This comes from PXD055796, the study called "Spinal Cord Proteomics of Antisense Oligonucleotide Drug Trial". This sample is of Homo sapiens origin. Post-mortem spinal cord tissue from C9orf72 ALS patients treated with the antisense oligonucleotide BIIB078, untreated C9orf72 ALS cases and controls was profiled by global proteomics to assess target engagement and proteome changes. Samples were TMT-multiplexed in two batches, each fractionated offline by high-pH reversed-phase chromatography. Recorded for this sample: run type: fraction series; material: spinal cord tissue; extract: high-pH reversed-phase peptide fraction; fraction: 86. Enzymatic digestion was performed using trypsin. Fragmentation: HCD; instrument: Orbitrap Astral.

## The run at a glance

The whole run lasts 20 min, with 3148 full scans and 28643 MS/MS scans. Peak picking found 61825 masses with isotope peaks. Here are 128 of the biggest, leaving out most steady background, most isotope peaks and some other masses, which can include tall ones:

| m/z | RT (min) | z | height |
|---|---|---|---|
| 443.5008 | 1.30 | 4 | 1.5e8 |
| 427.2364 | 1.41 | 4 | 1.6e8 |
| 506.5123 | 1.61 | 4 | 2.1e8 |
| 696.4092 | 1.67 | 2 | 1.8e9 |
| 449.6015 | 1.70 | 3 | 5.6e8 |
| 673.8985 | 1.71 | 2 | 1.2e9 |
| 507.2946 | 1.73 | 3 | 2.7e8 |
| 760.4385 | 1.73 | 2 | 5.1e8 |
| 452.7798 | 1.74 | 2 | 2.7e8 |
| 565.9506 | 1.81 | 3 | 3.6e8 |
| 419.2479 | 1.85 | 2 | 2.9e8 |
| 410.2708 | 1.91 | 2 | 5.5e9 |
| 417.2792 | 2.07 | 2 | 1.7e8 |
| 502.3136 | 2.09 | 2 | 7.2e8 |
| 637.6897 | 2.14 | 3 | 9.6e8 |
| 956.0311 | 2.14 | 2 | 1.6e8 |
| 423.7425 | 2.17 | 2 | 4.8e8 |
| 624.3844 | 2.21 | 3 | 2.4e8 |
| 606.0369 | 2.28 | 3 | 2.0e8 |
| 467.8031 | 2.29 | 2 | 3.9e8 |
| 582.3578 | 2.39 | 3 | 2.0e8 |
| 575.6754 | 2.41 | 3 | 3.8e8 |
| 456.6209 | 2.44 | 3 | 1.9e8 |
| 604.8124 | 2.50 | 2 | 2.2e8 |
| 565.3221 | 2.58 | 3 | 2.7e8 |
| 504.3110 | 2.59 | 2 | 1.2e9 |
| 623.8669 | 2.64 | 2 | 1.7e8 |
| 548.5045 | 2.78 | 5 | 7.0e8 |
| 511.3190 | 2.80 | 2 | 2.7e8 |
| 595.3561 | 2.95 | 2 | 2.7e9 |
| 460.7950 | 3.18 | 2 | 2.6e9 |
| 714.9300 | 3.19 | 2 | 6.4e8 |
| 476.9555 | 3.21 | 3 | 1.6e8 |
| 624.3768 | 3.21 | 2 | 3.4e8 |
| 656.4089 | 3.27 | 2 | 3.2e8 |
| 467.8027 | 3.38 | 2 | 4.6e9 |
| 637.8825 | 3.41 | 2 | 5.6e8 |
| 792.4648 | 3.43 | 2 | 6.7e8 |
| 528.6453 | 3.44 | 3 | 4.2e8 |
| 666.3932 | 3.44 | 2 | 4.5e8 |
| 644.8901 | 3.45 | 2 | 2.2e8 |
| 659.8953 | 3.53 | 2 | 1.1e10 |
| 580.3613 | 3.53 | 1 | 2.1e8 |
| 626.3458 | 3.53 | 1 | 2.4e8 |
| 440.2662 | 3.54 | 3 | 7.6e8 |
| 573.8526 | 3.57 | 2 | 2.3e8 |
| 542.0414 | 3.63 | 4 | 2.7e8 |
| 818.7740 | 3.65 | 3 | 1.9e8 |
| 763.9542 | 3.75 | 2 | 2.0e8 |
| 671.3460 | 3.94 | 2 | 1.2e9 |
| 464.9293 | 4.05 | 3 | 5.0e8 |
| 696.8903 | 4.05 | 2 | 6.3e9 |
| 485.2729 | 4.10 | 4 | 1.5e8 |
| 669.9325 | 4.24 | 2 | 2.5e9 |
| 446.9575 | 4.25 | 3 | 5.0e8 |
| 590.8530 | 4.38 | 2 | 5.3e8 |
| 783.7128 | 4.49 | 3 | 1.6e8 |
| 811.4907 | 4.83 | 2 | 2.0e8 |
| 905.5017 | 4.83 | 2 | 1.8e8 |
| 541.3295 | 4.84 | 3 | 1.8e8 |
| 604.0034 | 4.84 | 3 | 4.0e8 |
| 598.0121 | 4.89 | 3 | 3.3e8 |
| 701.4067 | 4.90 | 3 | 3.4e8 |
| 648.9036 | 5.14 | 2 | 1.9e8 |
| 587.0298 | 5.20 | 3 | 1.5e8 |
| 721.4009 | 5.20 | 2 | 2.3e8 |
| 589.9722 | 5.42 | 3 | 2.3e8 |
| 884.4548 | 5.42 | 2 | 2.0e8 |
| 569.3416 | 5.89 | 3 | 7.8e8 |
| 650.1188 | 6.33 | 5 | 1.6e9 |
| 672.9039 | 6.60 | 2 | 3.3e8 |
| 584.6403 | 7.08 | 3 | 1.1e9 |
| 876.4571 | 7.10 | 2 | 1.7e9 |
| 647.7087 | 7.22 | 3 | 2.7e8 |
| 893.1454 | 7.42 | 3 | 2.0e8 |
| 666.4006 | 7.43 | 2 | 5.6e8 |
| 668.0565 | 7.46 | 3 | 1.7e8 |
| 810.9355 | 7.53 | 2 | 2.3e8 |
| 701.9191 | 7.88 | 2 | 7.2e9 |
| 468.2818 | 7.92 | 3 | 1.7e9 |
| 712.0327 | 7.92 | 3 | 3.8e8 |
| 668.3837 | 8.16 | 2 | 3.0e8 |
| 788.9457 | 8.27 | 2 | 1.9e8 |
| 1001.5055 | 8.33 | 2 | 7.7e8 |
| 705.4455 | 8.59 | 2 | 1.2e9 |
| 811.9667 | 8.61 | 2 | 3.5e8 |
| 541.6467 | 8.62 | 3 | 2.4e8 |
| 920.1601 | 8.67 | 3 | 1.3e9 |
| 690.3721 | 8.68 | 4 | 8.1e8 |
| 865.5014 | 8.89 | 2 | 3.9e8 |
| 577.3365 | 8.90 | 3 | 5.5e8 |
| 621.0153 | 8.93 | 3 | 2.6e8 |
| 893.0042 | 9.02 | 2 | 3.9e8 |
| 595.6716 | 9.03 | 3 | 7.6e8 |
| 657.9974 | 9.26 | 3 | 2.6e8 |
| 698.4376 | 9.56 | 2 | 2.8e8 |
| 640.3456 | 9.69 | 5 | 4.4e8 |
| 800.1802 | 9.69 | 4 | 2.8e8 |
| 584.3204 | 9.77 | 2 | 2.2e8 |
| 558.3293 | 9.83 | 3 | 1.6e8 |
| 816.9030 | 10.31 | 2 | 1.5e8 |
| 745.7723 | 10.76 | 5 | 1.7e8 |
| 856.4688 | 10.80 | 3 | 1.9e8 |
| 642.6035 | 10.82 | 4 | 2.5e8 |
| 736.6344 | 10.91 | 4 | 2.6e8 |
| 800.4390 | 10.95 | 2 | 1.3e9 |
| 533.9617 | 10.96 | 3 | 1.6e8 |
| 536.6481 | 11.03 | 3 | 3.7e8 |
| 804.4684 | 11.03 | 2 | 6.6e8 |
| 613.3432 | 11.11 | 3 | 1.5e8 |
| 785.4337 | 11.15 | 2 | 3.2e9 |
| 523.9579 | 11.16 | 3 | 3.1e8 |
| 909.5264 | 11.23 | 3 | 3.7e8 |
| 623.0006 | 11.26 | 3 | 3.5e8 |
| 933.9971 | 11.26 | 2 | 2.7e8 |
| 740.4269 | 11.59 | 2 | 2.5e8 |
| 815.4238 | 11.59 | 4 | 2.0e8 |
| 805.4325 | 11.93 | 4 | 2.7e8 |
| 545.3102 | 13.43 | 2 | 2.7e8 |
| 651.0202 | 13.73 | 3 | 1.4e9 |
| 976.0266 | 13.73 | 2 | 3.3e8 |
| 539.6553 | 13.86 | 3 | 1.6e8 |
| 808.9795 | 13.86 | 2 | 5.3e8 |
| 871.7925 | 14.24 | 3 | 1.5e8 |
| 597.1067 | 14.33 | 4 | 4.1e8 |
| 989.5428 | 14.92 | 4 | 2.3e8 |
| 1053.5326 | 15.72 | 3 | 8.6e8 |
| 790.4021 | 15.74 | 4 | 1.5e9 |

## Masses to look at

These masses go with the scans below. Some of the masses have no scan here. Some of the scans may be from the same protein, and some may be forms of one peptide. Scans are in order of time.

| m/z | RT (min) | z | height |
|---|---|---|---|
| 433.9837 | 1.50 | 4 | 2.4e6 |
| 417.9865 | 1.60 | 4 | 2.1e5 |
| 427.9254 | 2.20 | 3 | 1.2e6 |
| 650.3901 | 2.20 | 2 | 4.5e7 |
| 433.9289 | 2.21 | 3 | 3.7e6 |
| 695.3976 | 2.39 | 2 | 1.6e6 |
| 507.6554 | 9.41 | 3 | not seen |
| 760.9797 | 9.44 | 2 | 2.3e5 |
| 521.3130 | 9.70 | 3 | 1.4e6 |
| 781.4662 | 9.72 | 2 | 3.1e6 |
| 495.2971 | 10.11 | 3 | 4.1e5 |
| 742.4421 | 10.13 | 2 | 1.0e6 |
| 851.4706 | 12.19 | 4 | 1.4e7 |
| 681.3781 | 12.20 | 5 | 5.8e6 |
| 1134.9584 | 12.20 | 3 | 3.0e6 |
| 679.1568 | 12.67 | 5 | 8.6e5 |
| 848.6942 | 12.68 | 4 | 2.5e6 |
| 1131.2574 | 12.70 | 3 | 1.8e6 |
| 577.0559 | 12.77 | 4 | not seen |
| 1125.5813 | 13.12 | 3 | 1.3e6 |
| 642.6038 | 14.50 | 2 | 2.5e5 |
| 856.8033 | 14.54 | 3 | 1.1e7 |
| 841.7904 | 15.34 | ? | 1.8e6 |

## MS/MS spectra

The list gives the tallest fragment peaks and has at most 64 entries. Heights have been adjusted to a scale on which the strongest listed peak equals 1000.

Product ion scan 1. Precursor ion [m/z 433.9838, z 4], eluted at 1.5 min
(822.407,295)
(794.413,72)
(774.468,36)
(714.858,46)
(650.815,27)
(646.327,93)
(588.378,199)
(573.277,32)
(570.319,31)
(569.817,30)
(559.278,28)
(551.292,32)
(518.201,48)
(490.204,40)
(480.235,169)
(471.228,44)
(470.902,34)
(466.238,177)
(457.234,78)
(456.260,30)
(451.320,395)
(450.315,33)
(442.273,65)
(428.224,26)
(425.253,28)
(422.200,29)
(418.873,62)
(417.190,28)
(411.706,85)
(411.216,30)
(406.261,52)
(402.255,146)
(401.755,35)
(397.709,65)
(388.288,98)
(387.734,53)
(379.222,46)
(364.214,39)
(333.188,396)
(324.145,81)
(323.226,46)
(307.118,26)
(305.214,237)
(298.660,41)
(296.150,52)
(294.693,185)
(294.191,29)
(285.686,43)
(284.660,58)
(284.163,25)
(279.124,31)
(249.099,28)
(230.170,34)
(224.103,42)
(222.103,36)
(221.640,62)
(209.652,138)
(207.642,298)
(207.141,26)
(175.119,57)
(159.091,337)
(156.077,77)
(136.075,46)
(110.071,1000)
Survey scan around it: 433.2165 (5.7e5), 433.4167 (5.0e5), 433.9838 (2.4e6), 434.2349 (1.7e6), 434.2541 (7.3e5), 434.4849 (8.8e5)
Peak annotations: 451.320 (y1); 588.378 (y2); 294.693 (y2++); 387.734 (y3++); 456.260 (y4++); 646.327 (y8++); 442.273 (b1); 221.640 (b1++); 298.660 (b3++); 822.407 (b5); 411.706 (b5++); 480.235 (b6++); 573.277 (b7++); 379.222 (y3-NH3++); 471.228 (b6-H2O++); 794.413 (a5); 296.150 (int. HW-CO); 324.145 (int. HW); 110.071 (imm(H)); 159.091 (imm(W)); 305.214 (intact tag)
Matches:
1. [+304.2071]-HN[-17.0265]GPEHWHK[+304.2071] (leaning)
From: Carbonic anhydrase 2 (CA2, P00918), if the peptide is right

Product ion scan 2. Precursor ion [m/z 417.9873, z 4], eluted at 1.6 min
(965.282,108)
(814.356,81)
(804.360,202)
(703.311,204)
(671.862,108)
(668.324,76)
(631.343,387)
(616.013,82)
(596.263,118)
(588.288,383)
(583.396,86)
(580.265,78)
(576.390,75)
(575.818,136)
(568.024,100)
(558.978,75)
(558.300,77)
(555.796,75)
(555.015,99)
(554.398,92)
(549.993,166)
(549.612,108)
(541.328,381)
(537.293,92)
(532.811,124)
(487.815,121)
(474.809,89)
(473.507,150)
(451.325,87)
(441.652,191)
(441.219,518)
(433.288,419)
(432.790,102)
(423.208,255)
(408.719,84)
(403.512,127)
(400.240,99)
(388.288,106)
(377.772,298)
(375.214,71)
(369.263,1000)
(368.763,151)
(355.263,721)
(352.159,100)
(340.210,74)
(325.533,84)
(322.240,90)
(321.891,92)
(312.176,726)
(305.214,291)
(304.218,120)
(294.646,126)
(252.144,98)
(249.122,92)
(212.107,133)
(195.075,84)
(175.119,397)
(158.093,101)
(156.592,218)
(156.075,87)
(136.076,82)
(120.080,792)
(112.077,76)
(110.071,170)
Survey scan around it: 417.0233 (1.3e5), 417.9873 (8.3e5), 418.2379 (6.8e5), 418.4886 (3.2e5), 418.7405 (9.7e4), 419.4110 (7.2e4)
Peak annotations: 175.119 (y1); 312.176 (y2); 156.592 (y2++); 441.219 (y3); 588.288 (y4); 294.646 (y4++); 703.311 (y5); 352.159 (y5++); 804.360 (y6); 369.263 (b1++); 433.288 (b2++); 541.328 (b4++); 158.093 (y1-NH3); 423.208 (y3-H2O); 212.107 (y3-H2O++); 474.809 (b3-H2O++); 532.811 (b4-NH3++); 110.071 (imm(H)); 120.080 (imm(F)); 305.214 (intact tag)
Matches:
1. [+304.2071]-K[+304.2071]QTDFEHR (confident)
From: ATP-dependent 6-phosphofructokinase, platelet type (PFKP, Q01813)

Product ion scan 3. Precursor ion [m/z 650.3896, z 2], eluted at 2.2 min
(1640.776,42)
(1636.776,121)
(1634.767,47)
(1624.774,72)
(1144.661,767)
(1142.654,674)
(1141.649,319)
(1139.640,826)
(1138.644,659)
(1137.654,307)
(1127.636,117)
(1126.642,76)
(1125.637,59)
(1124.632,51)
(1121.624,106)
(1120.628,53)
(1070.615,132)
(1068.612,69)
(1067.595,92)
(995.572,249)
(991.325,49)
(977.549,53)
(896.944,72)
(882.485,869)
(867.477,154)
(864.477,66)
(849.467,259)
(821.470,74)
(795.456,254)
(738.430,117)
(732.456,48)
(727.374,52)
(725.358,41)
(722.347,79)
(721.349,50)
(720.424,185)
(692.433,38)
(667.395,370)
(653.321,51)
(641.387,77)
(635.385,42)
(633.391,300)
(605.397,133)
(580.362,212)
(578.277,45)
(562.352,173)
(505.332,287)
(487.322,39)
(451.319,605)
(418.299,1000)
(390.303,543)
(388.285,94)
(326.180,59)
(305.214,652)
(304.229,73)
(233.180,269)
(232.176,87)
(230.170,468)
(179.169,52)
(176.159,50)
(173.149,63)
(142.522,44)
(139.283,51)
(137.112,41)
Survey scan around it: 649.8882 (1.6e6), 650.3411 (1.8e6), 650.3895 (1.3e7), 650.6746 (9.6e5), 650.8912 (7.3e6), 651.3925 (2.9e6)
Peak annotations: 451.319 (y1); 580.362 (y2); 667.395 (y3); 738.430 (y4); 795.456 (y5); 882.485 (y6); 418.299 (b1); 505.332 (b2); 562.352 (b3); 633.391 (b4); 720.424 (b5); 849.467 (b6); 864.477 (y6-H2O); 487.322 (b2-H2O); 390.303 (a1); 605.397 (a4); 821.470 (a6); 641.387 (p-H2O++); 305.214 (intact tag)
Matches:
1. [+304.2071]-ISGASEK[+304.2071] (confident)
From: Glutamate dehydrogenase 1, mitochondrial (GLUD1, P00367) (or a close relative)

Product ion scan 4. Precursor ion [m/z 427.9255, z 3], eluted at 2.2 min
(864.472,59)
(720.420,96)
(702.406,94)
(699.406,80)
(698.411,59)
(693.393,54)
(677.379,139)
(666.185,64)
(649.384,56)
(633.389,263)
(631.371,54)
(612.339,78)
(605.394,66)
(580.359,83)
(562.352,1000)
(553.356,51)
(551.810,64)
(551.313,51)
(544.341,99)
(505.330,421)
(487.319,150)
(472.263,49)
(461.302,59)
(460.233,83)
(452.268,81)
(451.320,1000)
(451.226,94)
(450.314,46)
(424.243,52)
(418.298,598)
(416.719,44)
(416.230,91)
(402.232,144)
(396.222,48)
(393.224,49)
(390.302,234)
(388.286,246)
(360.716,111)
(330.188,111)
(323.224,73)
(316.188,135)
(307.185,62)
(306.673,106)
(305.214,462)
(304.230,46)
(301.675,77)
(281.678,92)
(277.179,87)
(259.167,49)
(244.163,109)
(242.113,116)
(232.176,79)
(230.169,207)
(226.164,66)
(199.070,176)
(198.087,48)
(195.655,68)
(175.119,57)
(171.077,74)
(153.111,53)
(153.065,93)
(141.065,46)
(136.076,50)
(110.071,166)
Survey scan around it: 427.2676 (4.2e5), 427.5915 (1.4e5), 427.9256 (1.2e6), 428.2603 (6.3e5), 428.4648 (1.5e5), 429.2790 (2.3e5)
Relative to scan 3, the neutral mass is about 18.01 Da lighter. The peaks in common include scan 3's b1, b2, b3, b4, y1 and y2. Shifted by that mass: that scan's b5 to 702.406, y3 to 649.384, y4 to 720.420, y6 to 864.472.
Peak annotations: 451.320 (y1); 226.164 (y1++); 580.359 (y2); 649.384 (y3); 720.420 (y4); 360.716 (y4++); 864.472 (y6); 418.298 (b1); 505.330 (b2); 562.352 (b3); 633.389 (b4); 702.406 (b5); 281.678 (y2-H2O++); 631.371 (y3-H2O); 316.188 (y3-H2O++); 487.319 (b2-H2O); 544.341 (b3-H2O); 390.302 (a1); 605.394 (a4); 141.065 (int. AS[-18.0106]); 171.077 (int. S[-18.0106]E-CO); 198.087 (int. GAS[-18.0106]); 199.070 (int. S[-18.0106]E); 305.214 (intact tag)
Matches:
1. [+304.2071]-ISGAS[-18.0106]EK[+304.2071] (fairly confident)
From: Glutamate dehydrogenase 1, mitochondrial (GLUD1, P00367) (or a close relative)

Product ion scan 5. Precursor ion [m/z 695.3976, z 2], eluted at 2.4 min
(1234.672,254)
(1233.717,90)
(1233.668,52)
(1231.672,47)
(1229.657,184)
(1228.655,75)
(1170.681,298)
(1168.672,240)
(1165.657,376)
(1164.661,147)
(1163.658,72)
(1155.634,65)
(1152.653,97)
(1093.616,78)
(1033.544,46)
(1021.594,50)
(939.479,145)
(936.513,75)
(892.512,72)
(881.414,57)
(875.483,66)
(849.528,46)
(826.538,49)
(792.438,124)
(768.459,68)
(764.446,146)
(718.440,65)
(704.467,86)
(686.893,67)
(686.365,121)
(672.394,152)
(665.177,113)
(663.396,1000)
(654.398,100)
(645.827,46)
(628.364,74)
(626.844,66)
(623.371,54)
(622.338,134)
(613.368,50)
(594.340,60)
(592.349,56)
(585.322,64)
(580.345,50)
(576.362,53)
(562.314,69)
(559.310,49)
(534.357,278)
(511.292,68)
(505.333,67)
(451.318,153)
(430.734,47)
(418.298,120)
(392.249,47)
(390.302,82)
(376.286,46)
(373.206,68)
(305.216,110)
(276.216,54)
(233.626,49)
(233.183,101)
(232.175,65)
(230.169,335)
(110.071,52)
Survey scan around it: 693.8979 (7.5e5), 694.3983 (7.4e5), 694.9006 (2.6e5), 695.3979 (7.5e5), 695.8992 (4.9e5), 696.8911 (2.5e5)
Peak annotations: 451.318 (y1); 418.298 (b1); 505.333 (b2); 576.362 (b3); 663.396 (b4); 792.438 (b5); 939.479 (b6); 534.357 (y2-CH4SO); 580.345 (y2-H2O); 390.302 (a1); 764.446 (a5); 686.893 (p-NH3++)
Matches:
1. [+304.2071]-LSASEM[+15.9949]K[+304.2071] (leaning)
From: Calcium and integrin-binding protein 1 (CIB1, Q99828), if the peptide is right

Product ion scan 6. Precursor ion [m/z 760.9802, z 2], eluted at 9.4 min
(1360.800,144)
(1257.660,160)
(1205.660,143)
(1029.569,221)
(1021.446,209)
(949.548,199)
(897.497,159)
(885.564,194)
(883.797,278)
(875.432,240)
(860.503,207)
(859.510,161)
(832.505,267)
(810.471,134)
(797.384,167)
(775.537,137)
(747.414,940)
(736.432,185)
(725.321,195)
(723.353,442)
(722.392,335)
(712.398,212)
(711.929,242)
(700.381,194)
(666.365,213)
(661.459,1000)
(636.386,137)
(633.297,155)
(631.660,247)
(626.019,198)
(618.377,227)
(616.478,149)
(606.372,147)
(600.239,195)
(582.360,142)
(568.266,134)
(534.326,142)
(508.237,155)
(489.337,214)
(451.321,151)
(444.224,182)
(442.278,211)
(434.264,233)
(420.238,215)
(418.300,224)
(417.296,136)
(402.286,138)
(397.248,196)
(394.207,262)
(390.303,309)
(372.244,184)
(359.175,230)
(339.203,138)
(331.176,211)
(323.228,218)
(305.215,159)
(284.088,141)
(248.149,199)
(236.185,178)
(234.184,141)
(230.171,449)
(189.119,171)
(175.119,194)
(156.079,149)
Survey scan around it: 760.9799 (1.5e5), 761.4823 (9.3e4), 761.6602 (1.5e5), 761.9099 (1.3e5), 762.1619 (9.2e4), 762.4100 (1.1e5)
Peak annotations: 451.321 (y1); 661.459 (y3); 418.300 (b1); 489.337 (b2); 618.377 (b3); 747.414 (b4); 860.503 (b5); 390.303 (a1); 305.215 (intact tag)
Matches:
1. [+304.2071]-LAEEIPLK[+304.2071] (confident)
From: Insulin-like growth factor 2 mRNA-binding protein 2 (IGF2BP2, Q9Y6M1)

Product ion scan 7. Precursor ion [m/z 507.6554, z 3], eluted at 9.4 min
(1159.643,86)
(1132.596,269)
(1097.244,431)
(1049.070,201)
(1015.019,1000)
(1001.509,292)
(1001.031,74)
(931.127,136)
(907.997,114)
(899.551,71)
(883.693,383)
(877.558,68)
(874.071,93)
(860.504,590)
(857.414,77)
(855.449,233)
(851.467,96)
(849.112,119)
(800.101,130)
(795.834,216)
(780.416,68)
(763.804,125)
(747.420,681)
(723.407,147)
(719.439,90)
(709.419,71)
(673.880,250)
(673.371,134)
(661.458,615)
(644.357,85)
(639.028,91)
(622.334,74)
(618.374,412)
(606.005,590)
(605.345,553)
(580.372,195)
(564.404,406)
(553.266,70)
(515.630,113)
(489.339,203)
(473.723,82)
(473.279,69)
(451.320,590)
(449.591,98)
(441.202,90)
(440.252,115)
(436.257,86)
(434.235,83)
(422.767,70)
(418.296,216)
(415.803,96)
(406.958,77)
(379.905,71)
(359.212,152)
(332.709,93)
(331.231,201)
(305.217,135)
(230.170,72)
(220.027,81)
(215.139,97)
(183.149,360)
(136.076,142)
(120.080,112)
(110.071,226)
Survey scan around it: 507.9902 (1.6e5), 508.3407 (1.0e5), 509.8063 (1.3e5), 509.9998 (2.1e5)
The same neutral mass as scan 6, at another charge and at about the same time. Recurring here: that scan's b1, b2, b3, b4, b5, y1 and y3.
Peak annotations: 451.320 (y1); 564.404 (y2); 661.458 (y3); 331.231 (y3++); 418.296 (b1); 489.339 (b2); 618.374 (b3); 747.420 (b4); 860.504 (b5)
Matches:
1. [+304.2071]-LAEEIPLK[+304.2071] (confident)
From: Insulin-like growth factor 2 mRNA-binding protein 2 (IGF2BP2, Q9Y6M1)

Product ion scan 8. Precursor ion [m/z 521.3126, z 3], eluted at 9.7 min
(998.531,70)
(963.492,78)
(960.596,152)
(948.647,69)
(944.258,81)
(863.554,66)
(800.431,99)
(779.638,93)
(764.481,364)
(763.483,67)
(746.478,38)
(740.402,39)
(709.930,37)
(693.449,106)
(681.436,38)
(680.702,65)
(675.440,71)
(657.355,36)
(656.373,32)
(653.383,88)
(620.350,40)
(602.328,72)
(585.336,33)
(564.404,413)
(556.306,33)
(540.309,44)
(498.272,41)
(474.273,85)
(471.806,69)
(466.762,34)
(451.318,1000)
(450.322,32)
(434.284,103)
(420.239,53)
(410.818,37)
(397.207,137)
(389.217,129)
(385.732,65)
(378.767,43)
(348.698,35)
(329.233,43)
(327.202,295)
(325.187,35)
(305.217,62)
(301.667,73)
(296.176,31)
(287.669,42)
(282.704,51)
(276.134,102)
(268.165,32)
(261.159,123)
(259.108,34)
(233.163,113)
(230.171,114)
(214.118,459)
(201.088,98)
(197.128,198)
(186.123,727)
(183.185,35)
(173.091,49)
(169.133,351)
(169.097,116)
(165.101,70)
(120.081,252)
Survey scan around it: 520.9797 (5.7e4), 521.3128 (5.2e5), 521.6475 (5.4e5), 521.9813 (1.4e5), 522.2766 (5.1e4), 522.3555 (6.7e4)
Peak annotations: 451.318 (y1); 564.404 (y2); 282.704 (y2++); 693.449 (y3); 764.481 (y4); 863.554 (y5); 960.596 (y6); 214.118 (b2); 327.202 (b3); 474.273 (b4); 602.328 (b5); 998.531 (b9); 675.440 (y3-H2O); 746.478 (y4-H2O); 471.806 (y6-H2O++); 186.123 (a2); 169.133 (int. PV-CO); 173.091 (int. AE-CO); 197.128 (int. PV); 201.088 (int. AE); 233.163 (int. IF-CO); 261.159 (int. IF); 268.165 (int. PVA); 276.134 (int. FQ); 325.187 (int. QPV); 389.217 (int. IFQ); 397.207 (int. PVAE); 120.081 (imm(F))
Matches:
1. NVIFQPVAELK[+304.2071] (confident)
From: ATP-dependent 6-phosphofructokinase, platelet type (PFKP, Q01813)

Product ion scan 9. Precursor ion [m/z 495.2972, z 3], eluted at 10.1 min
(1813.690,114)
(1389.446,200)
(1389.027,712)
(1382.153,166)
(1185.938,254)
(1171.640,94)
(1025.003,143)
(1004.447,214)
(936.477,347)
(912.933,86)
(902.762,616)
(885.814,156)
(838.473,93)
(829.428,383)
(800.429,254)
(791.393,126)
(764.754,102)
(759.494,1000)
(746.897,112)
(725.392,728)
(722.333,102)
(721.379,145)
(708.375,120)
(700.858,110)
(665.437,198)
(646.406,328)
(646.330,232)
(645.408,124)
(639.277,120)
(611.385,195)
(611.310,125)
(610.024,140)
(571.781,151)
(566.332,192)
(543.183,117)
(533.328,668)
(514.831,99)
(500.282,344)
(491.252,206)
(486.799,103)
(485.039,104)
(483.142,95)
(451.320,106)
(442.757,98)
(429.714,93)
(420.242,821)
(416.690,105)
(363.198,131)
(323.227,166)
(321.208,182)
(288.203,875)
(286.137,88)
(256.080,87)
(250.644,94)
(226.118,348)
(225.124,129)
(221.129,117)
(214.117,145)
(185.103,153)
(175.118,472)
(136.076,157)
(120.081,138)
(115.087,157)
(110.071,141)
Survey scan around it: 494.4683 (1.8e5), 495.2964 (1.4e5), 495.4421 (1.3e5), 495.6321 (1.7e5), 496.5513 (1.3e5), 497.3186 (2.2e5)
Peak annotations: 175.118 (y1); 288.203 (y2); 500.282 (y4); 250.644 (y4++); 725.392 (y6); 363.198 (y6++); 838.473 (y7); 420.242 (b1); 533.328 (b2); 646.406 (b3); 759.494 (b4); 611.310 (y5-NH3); 708.375 (y6-NH3)
Matches:
1. [+304.2071]-DLLLPQPDLR (confident)
From: Leucine-rich alpha-2-glycoprotein (LRG1, P02750)

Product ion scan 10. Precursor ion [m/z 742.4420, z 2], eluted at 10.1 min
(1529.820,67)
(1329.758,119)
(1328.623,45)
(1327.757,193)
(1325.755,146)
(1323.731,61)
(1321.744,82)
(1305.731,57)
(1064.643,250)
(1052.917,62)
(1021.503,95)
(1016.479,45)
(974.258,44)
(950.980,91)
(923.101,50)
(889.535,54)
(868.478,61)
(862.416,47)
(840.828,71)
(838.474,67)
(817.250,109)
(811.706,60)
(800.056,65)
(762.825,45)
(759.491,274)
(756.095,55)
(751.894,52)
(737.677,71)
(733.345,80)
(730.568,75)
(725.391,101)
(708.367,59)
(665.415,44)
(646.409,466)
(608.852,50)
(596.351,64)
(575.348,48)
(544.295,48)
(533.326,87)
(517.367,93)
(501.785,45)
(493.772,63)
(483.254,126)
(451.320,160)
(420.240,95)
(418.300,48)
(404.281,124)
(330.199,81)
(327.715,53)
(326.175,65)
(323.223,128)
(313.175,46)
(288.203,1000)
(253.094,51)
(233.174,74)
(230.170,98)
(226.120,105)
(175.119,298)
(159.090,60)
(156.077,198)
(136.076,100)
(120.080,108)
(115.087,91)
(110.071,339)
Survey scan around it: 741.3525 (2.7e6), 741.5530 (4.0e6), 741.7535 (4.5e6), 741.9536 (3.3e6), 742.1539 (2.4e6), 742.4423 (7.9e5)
Same neutral mass as scan 9, at another charge and at about the same time. The peaks in common include that scan's b1, b2, b3, b4, y1, y2, y6 and y7.
Peak annotations: 175.119 (y1); 288.203 (y2); 725.391 (y6); 838.474 (y7); 1064.643 (y9); 420.240 (b1); 533.326 (b2); 646.409 (b3); 759.491 (b4); 483.254 (y4-NH3); 708.367 (y6-NH3)
Matches:
1. [+304.2071]-DLLLPQPDLR (confident)
From: Leucine-rich alpha-2-glycoprotein (LRG1, P02750)

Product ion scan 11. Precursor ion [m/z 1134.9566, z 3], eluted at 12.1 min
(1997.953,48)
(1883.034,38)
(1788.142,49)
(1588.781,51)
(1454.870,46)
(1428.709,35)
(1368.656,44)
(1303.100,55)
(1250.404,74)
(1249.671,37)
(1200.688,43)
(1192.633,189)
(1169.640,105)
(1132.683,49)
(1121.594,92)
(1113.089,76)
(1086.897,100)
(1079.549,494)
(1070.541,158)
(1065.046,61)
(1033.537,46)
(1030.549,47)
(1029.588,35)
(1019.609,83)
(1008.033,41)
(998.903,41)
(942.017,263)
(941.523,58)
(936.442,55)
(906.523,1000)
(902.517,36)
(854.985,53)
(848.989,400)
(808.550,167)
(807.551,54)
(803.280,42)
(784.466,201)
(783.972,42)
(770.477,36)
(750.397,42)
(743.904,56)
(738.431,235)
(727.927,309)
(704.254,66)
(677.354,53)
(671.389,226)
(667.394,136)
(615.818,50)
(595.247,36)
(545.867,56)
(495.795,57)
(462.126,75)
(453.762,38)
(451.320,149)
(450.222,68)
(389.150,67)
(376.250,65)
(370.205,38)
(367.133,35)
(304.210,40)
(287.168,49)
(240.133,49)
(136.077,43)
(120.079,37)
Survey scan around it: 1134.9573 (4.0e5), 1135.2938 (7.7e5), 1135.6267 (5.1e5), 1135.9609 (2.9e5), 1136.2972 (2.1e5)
Peak annotations: 451.320 (y1); 667.394 (y3); 738.431 (y4); 906.523 (y6); 453.762 (y6++); 1019.609 (y7); 1132.683 (y8); 376.250 (b1); 808.550 (b2); 671.389 (b7++); 727.927 (b8++); 784.466 (b9++); 848.989 (b10++); 1883.034 (b12); 942.017 (b12++); 1079.549 (b14++); 1192.633 (b16++); 1070.541 (b14-H2O++); 240.133 (int. PAA); 389.150 (int. C[+57.0215]DI); 462.126 (int. ADC[+57.0215]D); 136.077 (imm(Y))
Matches:
1. [+304.2071]-AK[+304.2071]PYEGSILEADC[+57.0215]DILIPAASEK[+304.2071] (confident)
From: Glutamate dehydrogenase 1, mitochondrial (GLUD1, P00367)

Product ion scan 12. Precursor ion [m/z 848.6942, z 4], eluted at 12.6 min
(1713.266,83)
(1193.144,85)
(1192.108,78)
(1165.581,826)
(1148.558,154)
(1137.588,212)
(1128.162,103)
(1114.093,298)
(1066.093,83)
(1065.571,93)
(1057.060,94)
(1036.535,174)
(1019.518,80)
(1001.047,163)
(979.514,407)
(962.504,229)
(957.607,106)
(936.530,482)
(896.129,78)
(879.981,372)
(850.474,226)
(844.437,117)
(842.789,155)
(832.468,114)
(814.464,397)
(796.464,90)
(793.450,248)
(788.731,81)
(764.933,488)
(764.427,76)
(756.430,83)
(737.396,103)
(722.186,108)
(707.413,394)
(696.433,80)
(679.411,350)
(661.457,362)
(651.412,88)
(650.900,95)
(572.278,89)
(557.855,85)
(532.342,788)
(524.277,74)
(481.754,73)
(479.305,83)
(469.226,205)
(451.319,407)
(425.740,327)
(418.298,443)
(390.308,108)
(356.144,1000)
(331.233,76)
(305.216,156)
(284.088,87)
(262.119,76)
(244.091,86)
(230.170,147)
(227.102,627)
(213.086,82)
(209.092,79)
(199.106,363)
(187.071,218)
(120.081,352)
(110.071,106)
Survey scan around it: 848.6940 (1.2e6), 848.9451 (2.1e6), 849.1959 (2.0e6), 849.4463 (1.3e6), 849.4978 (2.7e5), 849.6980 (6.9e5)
Peak annotations: 451.319 (y1); 661.457 (y3); 331.233 (y3++); 957.607 (y6); 479.305 (y6++); 707.413 (y9++); 764.933 (y10++); 814.464 (y11++); 879.981 (y12++); 936.530 (y13++); 1001.047 (y14++); 1065.571 (y15++); 1114.093 (y16++); 418.298 (b1); 532.342 (b2); 679.411 (b3); 793.450 (b4); 850.474 (b5); 979.514 (b6); 1036.535 (b7); 1165.581 (b8); 1057.060 (y15-NH3++); 832.468 (b5-H2O); 1019.518 (b7-NH3); 1148.558 (b8-NH3); 390.308 (a1); 651.412 (a3); 1137.588 (a8); 844.437 (p-NH3++++); 187.071 (int. GE); 199.106 (int. EP-CO); 209.092 (int. EP-H2O); 227.102 (int. EP); 244.091 (int. GEG); 262.119 (int. NF); 356.144 (int. EPE); 469.226 (int. PEEL); 120.081 (imm(F)); 305.216 (intact tag)
Matches:
1. [+304.2071]-LNFNGEGEPEELMVDNWRPAQPLK[+304.2071] (confident)
From: Carbonic anhydrase 2 (CA2, P00918)

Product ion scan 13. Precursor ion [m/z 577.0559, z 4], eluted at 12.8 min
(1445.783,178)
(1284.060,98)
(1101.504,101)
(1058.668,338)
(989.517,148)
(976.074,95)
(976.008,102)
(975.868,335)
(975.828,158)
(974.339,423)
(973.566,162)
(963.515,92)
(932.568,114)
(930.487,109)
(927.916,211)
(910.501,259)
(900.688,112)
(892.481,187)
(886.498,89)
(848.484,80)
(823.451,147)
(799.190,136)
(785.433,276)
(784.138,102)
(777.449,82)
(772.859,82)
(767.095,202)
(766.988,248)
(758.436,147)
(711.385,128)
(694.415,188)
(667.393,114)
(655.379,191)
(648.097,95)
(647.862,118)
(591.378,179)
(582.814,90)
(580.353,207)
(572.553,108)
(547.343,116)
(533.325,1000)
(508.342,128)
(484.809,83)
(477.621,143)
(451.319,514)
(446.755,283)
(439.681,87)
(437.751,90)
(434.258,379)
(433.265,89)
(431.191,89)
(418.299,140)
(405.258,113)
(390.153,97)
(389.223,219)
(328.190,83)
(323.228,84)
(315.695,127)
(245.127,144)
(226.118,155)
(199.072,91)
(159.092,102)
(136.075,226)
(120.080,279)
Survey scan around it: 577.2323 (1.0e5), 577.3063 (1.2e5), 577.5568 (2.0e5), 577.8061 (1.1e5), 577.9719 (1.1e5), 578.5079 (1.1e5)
Peak annotations: 451.319 (y1); 655.379 (y3); 328.190 (y3++); 434.258 (b1); 533.325 (b2); 777.449 (b4); 848.484 (b5); 963.515 (b6); 591.378 (y3-CH4SO); 572.553 (p-H2O++++); 431.191 (int. PFAD); 120.080 (imm(F))
Matches:
1. [+304.2071]-EVPFADLSNMEIGM[+15.9949]K[+304.2071] (confident)
From: Scaffold protein ILK (ILK, Q13418)

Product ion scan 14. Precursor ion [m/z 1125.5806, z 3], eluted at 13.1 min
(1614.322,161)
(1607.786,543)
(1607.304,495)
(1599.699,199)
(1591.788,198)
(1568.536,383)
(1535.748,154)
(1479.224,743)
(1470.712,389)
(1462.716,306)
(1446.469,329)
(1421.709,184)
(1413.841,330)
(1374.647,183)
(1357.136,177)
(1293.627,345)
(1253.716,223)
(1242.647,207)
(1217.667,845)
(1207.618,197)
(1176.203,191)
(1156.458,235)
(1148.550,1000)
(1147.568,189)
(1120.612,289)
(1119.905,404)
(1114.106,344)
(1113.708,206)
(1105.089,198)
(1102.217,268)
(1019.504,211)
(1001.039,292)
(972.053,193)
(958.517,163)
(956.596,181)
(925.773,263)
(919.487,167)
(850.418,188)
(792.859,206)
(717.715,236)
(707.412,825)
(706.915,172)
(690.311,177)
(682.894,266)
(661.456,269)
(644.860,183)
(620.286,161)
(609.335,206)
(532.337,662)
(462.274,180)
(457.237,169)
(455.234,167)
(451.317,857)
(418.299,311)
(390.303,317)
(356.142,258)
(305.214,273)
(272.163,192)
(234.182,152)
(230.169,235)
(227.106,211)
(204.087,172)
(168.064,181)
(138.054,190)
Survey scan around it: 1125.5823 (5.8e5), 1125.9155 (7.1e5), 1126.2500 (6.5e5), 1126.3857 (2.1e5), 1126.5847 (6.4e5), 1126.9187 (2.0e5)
Peak annotations: 451.317 (y1); 661.456 (y3); 1113.708 (y7); 1413.841 (y9); 707.412 (y9++); 1001.039 (y14++); 1114.106 (y16++); 1479.224 (y23++); 418.299 (b1); 532.337 (b2); 1019.504 (b7); 1148.550 (b8); 1374.647 (b10); 1293.627 (b20++); 1462.716 (b23++); 1105.089 (y16-H2O++); 1470.712 (y23-NH3++); 390.303 (a1); 1119.905 (p-NH3+++); 356.142 (int. EPE); 305.214 (intact tag)
Matches:
1. [+304.2071]-LNFN[-17.0265]GEGEPEELMVDNWRPAQPLK[+304.2071] (doubtful)
From: Carbonic anhydrase 2 (CA2, P00918), if the peptide is right

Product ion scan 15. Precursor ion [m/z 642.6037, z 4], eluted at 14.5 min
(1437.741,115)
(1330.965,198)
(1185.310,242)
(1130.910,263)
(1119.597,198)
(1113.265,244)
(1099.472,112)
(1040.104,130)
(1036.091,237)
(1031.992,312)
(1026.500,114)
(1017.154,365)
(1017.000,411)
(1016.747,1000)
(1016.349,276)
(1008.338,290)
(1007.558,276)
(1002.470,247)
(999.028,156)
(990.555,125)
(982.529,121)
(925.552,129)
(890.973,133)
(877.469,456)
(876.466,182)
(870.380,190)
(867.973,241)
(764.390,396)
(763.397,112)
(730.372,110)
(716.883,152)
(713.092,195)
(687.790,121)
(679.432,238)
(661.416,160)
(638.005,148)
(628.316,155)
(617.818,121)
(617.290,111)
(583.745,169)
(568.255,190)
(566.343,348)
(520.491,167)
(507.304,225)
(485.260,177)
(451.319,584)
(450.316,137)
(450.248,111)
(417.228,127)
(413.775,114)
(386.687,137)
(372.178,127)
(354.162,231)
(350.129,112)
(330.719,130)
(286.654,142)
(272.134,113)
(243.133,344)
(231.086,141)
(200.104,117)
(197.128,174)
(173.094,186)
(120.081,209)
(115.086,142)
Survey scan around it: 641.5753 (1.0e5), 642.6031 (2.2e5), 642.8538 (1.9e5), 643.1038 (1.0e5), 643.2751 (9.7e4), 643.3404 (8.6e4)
Peak annotations: 451.319 (y1); 566.343 (y2); 679.432 (y3); 764.390 (b4); 877.469 (b5); 990.555 (b6); 1119.597 (b7); 661.416 (y3-H2O)
Matches:
1. [+304.2071]-EWSGLLEELARN[+0.9840]GQIDK[+304.2071] (leaning)
From: ATP-dependent 6-phosphofructokinase, platelet type (PFKP, Q01813), if the peptide is right

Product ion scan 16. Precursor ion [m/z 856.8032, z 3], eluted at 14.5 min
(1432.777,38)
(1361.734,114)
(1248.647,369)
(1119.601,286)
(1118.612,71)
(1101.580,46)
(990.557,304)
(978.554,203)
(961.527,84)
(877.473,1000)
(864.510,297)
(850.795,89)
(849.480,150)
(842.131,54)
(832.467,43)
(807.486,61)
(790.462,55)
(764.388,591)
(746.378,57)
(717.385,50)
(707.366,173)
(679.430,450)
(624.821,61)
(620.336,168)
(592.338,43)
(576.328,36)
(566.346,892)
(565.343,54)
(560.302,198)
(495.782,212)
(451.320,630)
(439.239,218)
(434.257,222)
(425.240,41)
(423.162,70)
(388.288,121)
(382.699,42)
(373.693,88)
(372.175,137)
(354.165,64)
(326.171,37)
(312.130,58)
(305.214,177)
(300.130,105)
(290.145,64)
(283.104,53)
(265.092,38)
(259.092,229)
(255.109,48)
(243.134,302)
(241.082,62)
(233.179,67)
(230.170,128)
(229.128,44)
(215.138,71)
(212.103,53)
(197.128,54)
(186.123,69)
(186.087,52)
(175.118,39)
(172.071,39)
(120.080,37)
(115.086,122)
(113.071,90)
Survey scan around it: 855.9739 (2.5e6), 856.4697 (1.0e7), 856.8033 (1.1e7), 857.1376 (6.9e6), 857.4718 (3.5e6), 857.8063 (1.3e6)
Peak annotations: 451.320 (y1); 566.346 (y2); 679.430 (y3); 807.486 (y4); 864.510 (y5); 434.257 (b1); 620.336 (b2); 707.366 (b3); 764.388 (b4); 877.473 (b5); 990.557 (b6); 1119.601 (b7); 1248.647 (b8); 1361.734 (b9); 790.462 (y4-NH3); 961.527 (y6-H2O); 1118.612 (y7-NH3); 746.378 (b4-H2O); 1101.580 (b7-H2O); 592.338 (a2); 849.480 (a5); 850.795 (p-NH3+++); 186.087 (int. GQ); 215.138 (int. LE-CO); 241.082 (int. EE-H2O); 243.134 (int. LE); 259.092 (int. EE); 354.165 (int. LEE-H2O); 372.175 (int. LEE); 305.214 (intact tag)
Matches:
1. [+304.2071]-EWSGLLEELARN[+0.9840]GQIDK[+304.2071] picked at isotope +1 (fairly confident)
From: ATP-dependent 6-phosphofructokinase, platelet type (PFKP, Q01813)

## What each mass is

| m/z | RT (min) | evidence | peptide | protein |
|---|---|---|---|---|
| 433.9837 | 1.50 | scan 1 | [+304.2071]-HN[-17.0265]GPEHWHK[+304.2071] (uncertain) | CA2, if the peptide is right |
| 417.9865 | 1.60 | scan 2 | [+304.2071]-K[+304.2071]QTDFEHR | PFKP |
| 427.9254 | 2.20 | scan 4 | [+304.2071]-ISGAS[-18.0106]EK[+304.2071] | GLUD1 (or a close relative) |
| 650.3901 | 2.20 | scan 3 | [+304.2071]-ISGASEK[+304.2071] | GLUD1 (or a close relative) |
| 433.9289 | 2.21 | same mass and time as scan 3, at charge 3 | [+304.2071]-ISGASEK[+304.2071] | GLUD1 (or a close relative) |
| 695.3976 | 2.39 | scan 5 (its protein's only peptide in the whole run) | [+304.2071]-LSASEM[+15.9949]K[+304.2071] (uncertain) | CIB1, if the peptide is right (rests on one peptide) |
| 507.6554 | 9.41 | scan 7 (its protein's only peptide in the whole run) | [+304.2071]-LAEEIPLK[+304.2071] | IGF2BP2 (rests on one peptide) |
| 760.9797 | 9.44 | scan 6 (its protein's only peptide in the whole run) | [+304.2071]-LAEEIPLK[+304.2071] | IGF2BP2 (rests on one peptide) |
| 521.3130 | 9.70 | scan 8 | NVIFQPVAELK[+304.2071] | PFKP |
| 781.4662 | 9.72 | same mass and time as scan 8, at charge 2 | NVIFQPVAELK[+304.2071] | PFKP |
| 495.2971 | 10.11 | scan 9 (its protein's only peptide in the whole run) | [+304.2071]-DLLLPQPDLR | LRG1 (rests on one peptide) |
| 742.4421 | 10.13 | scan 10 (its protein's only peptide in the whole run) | [+304.2071]-DLLLPQPDLR | LRG1 (rests on one peptide) |
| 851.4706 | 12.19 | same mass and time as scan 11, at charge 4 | [+304.2071]-AK[+304.2071]PYEGSILEADC[+57.0215]DILIPAASEK[+304.2071] | GLUD1 |
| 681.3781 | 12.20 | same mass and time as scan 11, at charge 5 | [+304.2071]-AK[+304.2071]PYEGSILEADC[+57.0215]DILIPAASEK[+304.2071] | GLUD1 |
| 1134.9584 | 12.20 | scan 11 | [+304.2071]-AK[+304.2071]PYEGSILEADC[+57.0215]DILIPAASEK[+304.2071] | GLUD1 |
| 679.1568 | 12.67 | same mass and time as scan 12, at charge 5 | [+304.2071]-LNFNGEGEPEELMVDNWRPAQPLK[+304.2071] | CA2 |
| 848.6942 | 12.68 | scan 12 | [+304.2071]-LNFNGEGEPEELMVDNWRPAQPLK[+304.2071] | CA2 |
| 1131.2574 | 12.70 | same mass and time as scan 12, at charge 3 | [+304.2071]-LNFNGEGEPEELMVDNWRPAQPLK[+304.2071] | CA2 |
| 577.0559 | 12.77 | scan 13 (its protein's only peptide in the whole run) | [+304.2071]-EVPFADLSNMEIGM[+15.9949]K[+304.2071] | ILK (rests on one peptide) |
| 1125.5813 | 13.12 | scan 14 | [+304.2071]-LNFN[-17.0265]GEGEPEELMVDNWRPAQPLK[+304.2071] (only a guess) | CA2, if the peptide is right |
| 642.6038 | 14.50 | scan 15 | [+304.2071]-EWSGLLEELARN[+0.9840]GQIDK[+304.2071] (uncertain) | PFKP, if the peptide is right |
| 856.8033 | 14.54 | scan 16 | [+304.2071]-EWSGLLEELARN[+0.9840]GQIDK[+304.2071] picked at isotope +1 | PFKP |
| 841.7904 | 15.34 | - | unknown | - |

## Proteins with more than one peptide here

- Scans 2, 8 and 16: 3 peptides of ATP-dependent 6-phosphofructokinase, platelet type (PFKP, Q01813). These scans cover residues 140-156 and 726-744 of its 784 residues. Scan 15 may belong here too.
- Scans 3, 4 and 11: 2 peptides of Glutamate dehydrogenase 1, mitochondrial (GLUD1, P00367). These scans cover residues 364-386 and 497-503 of its 558 residues. 1 of the peptides could also come from a close relative.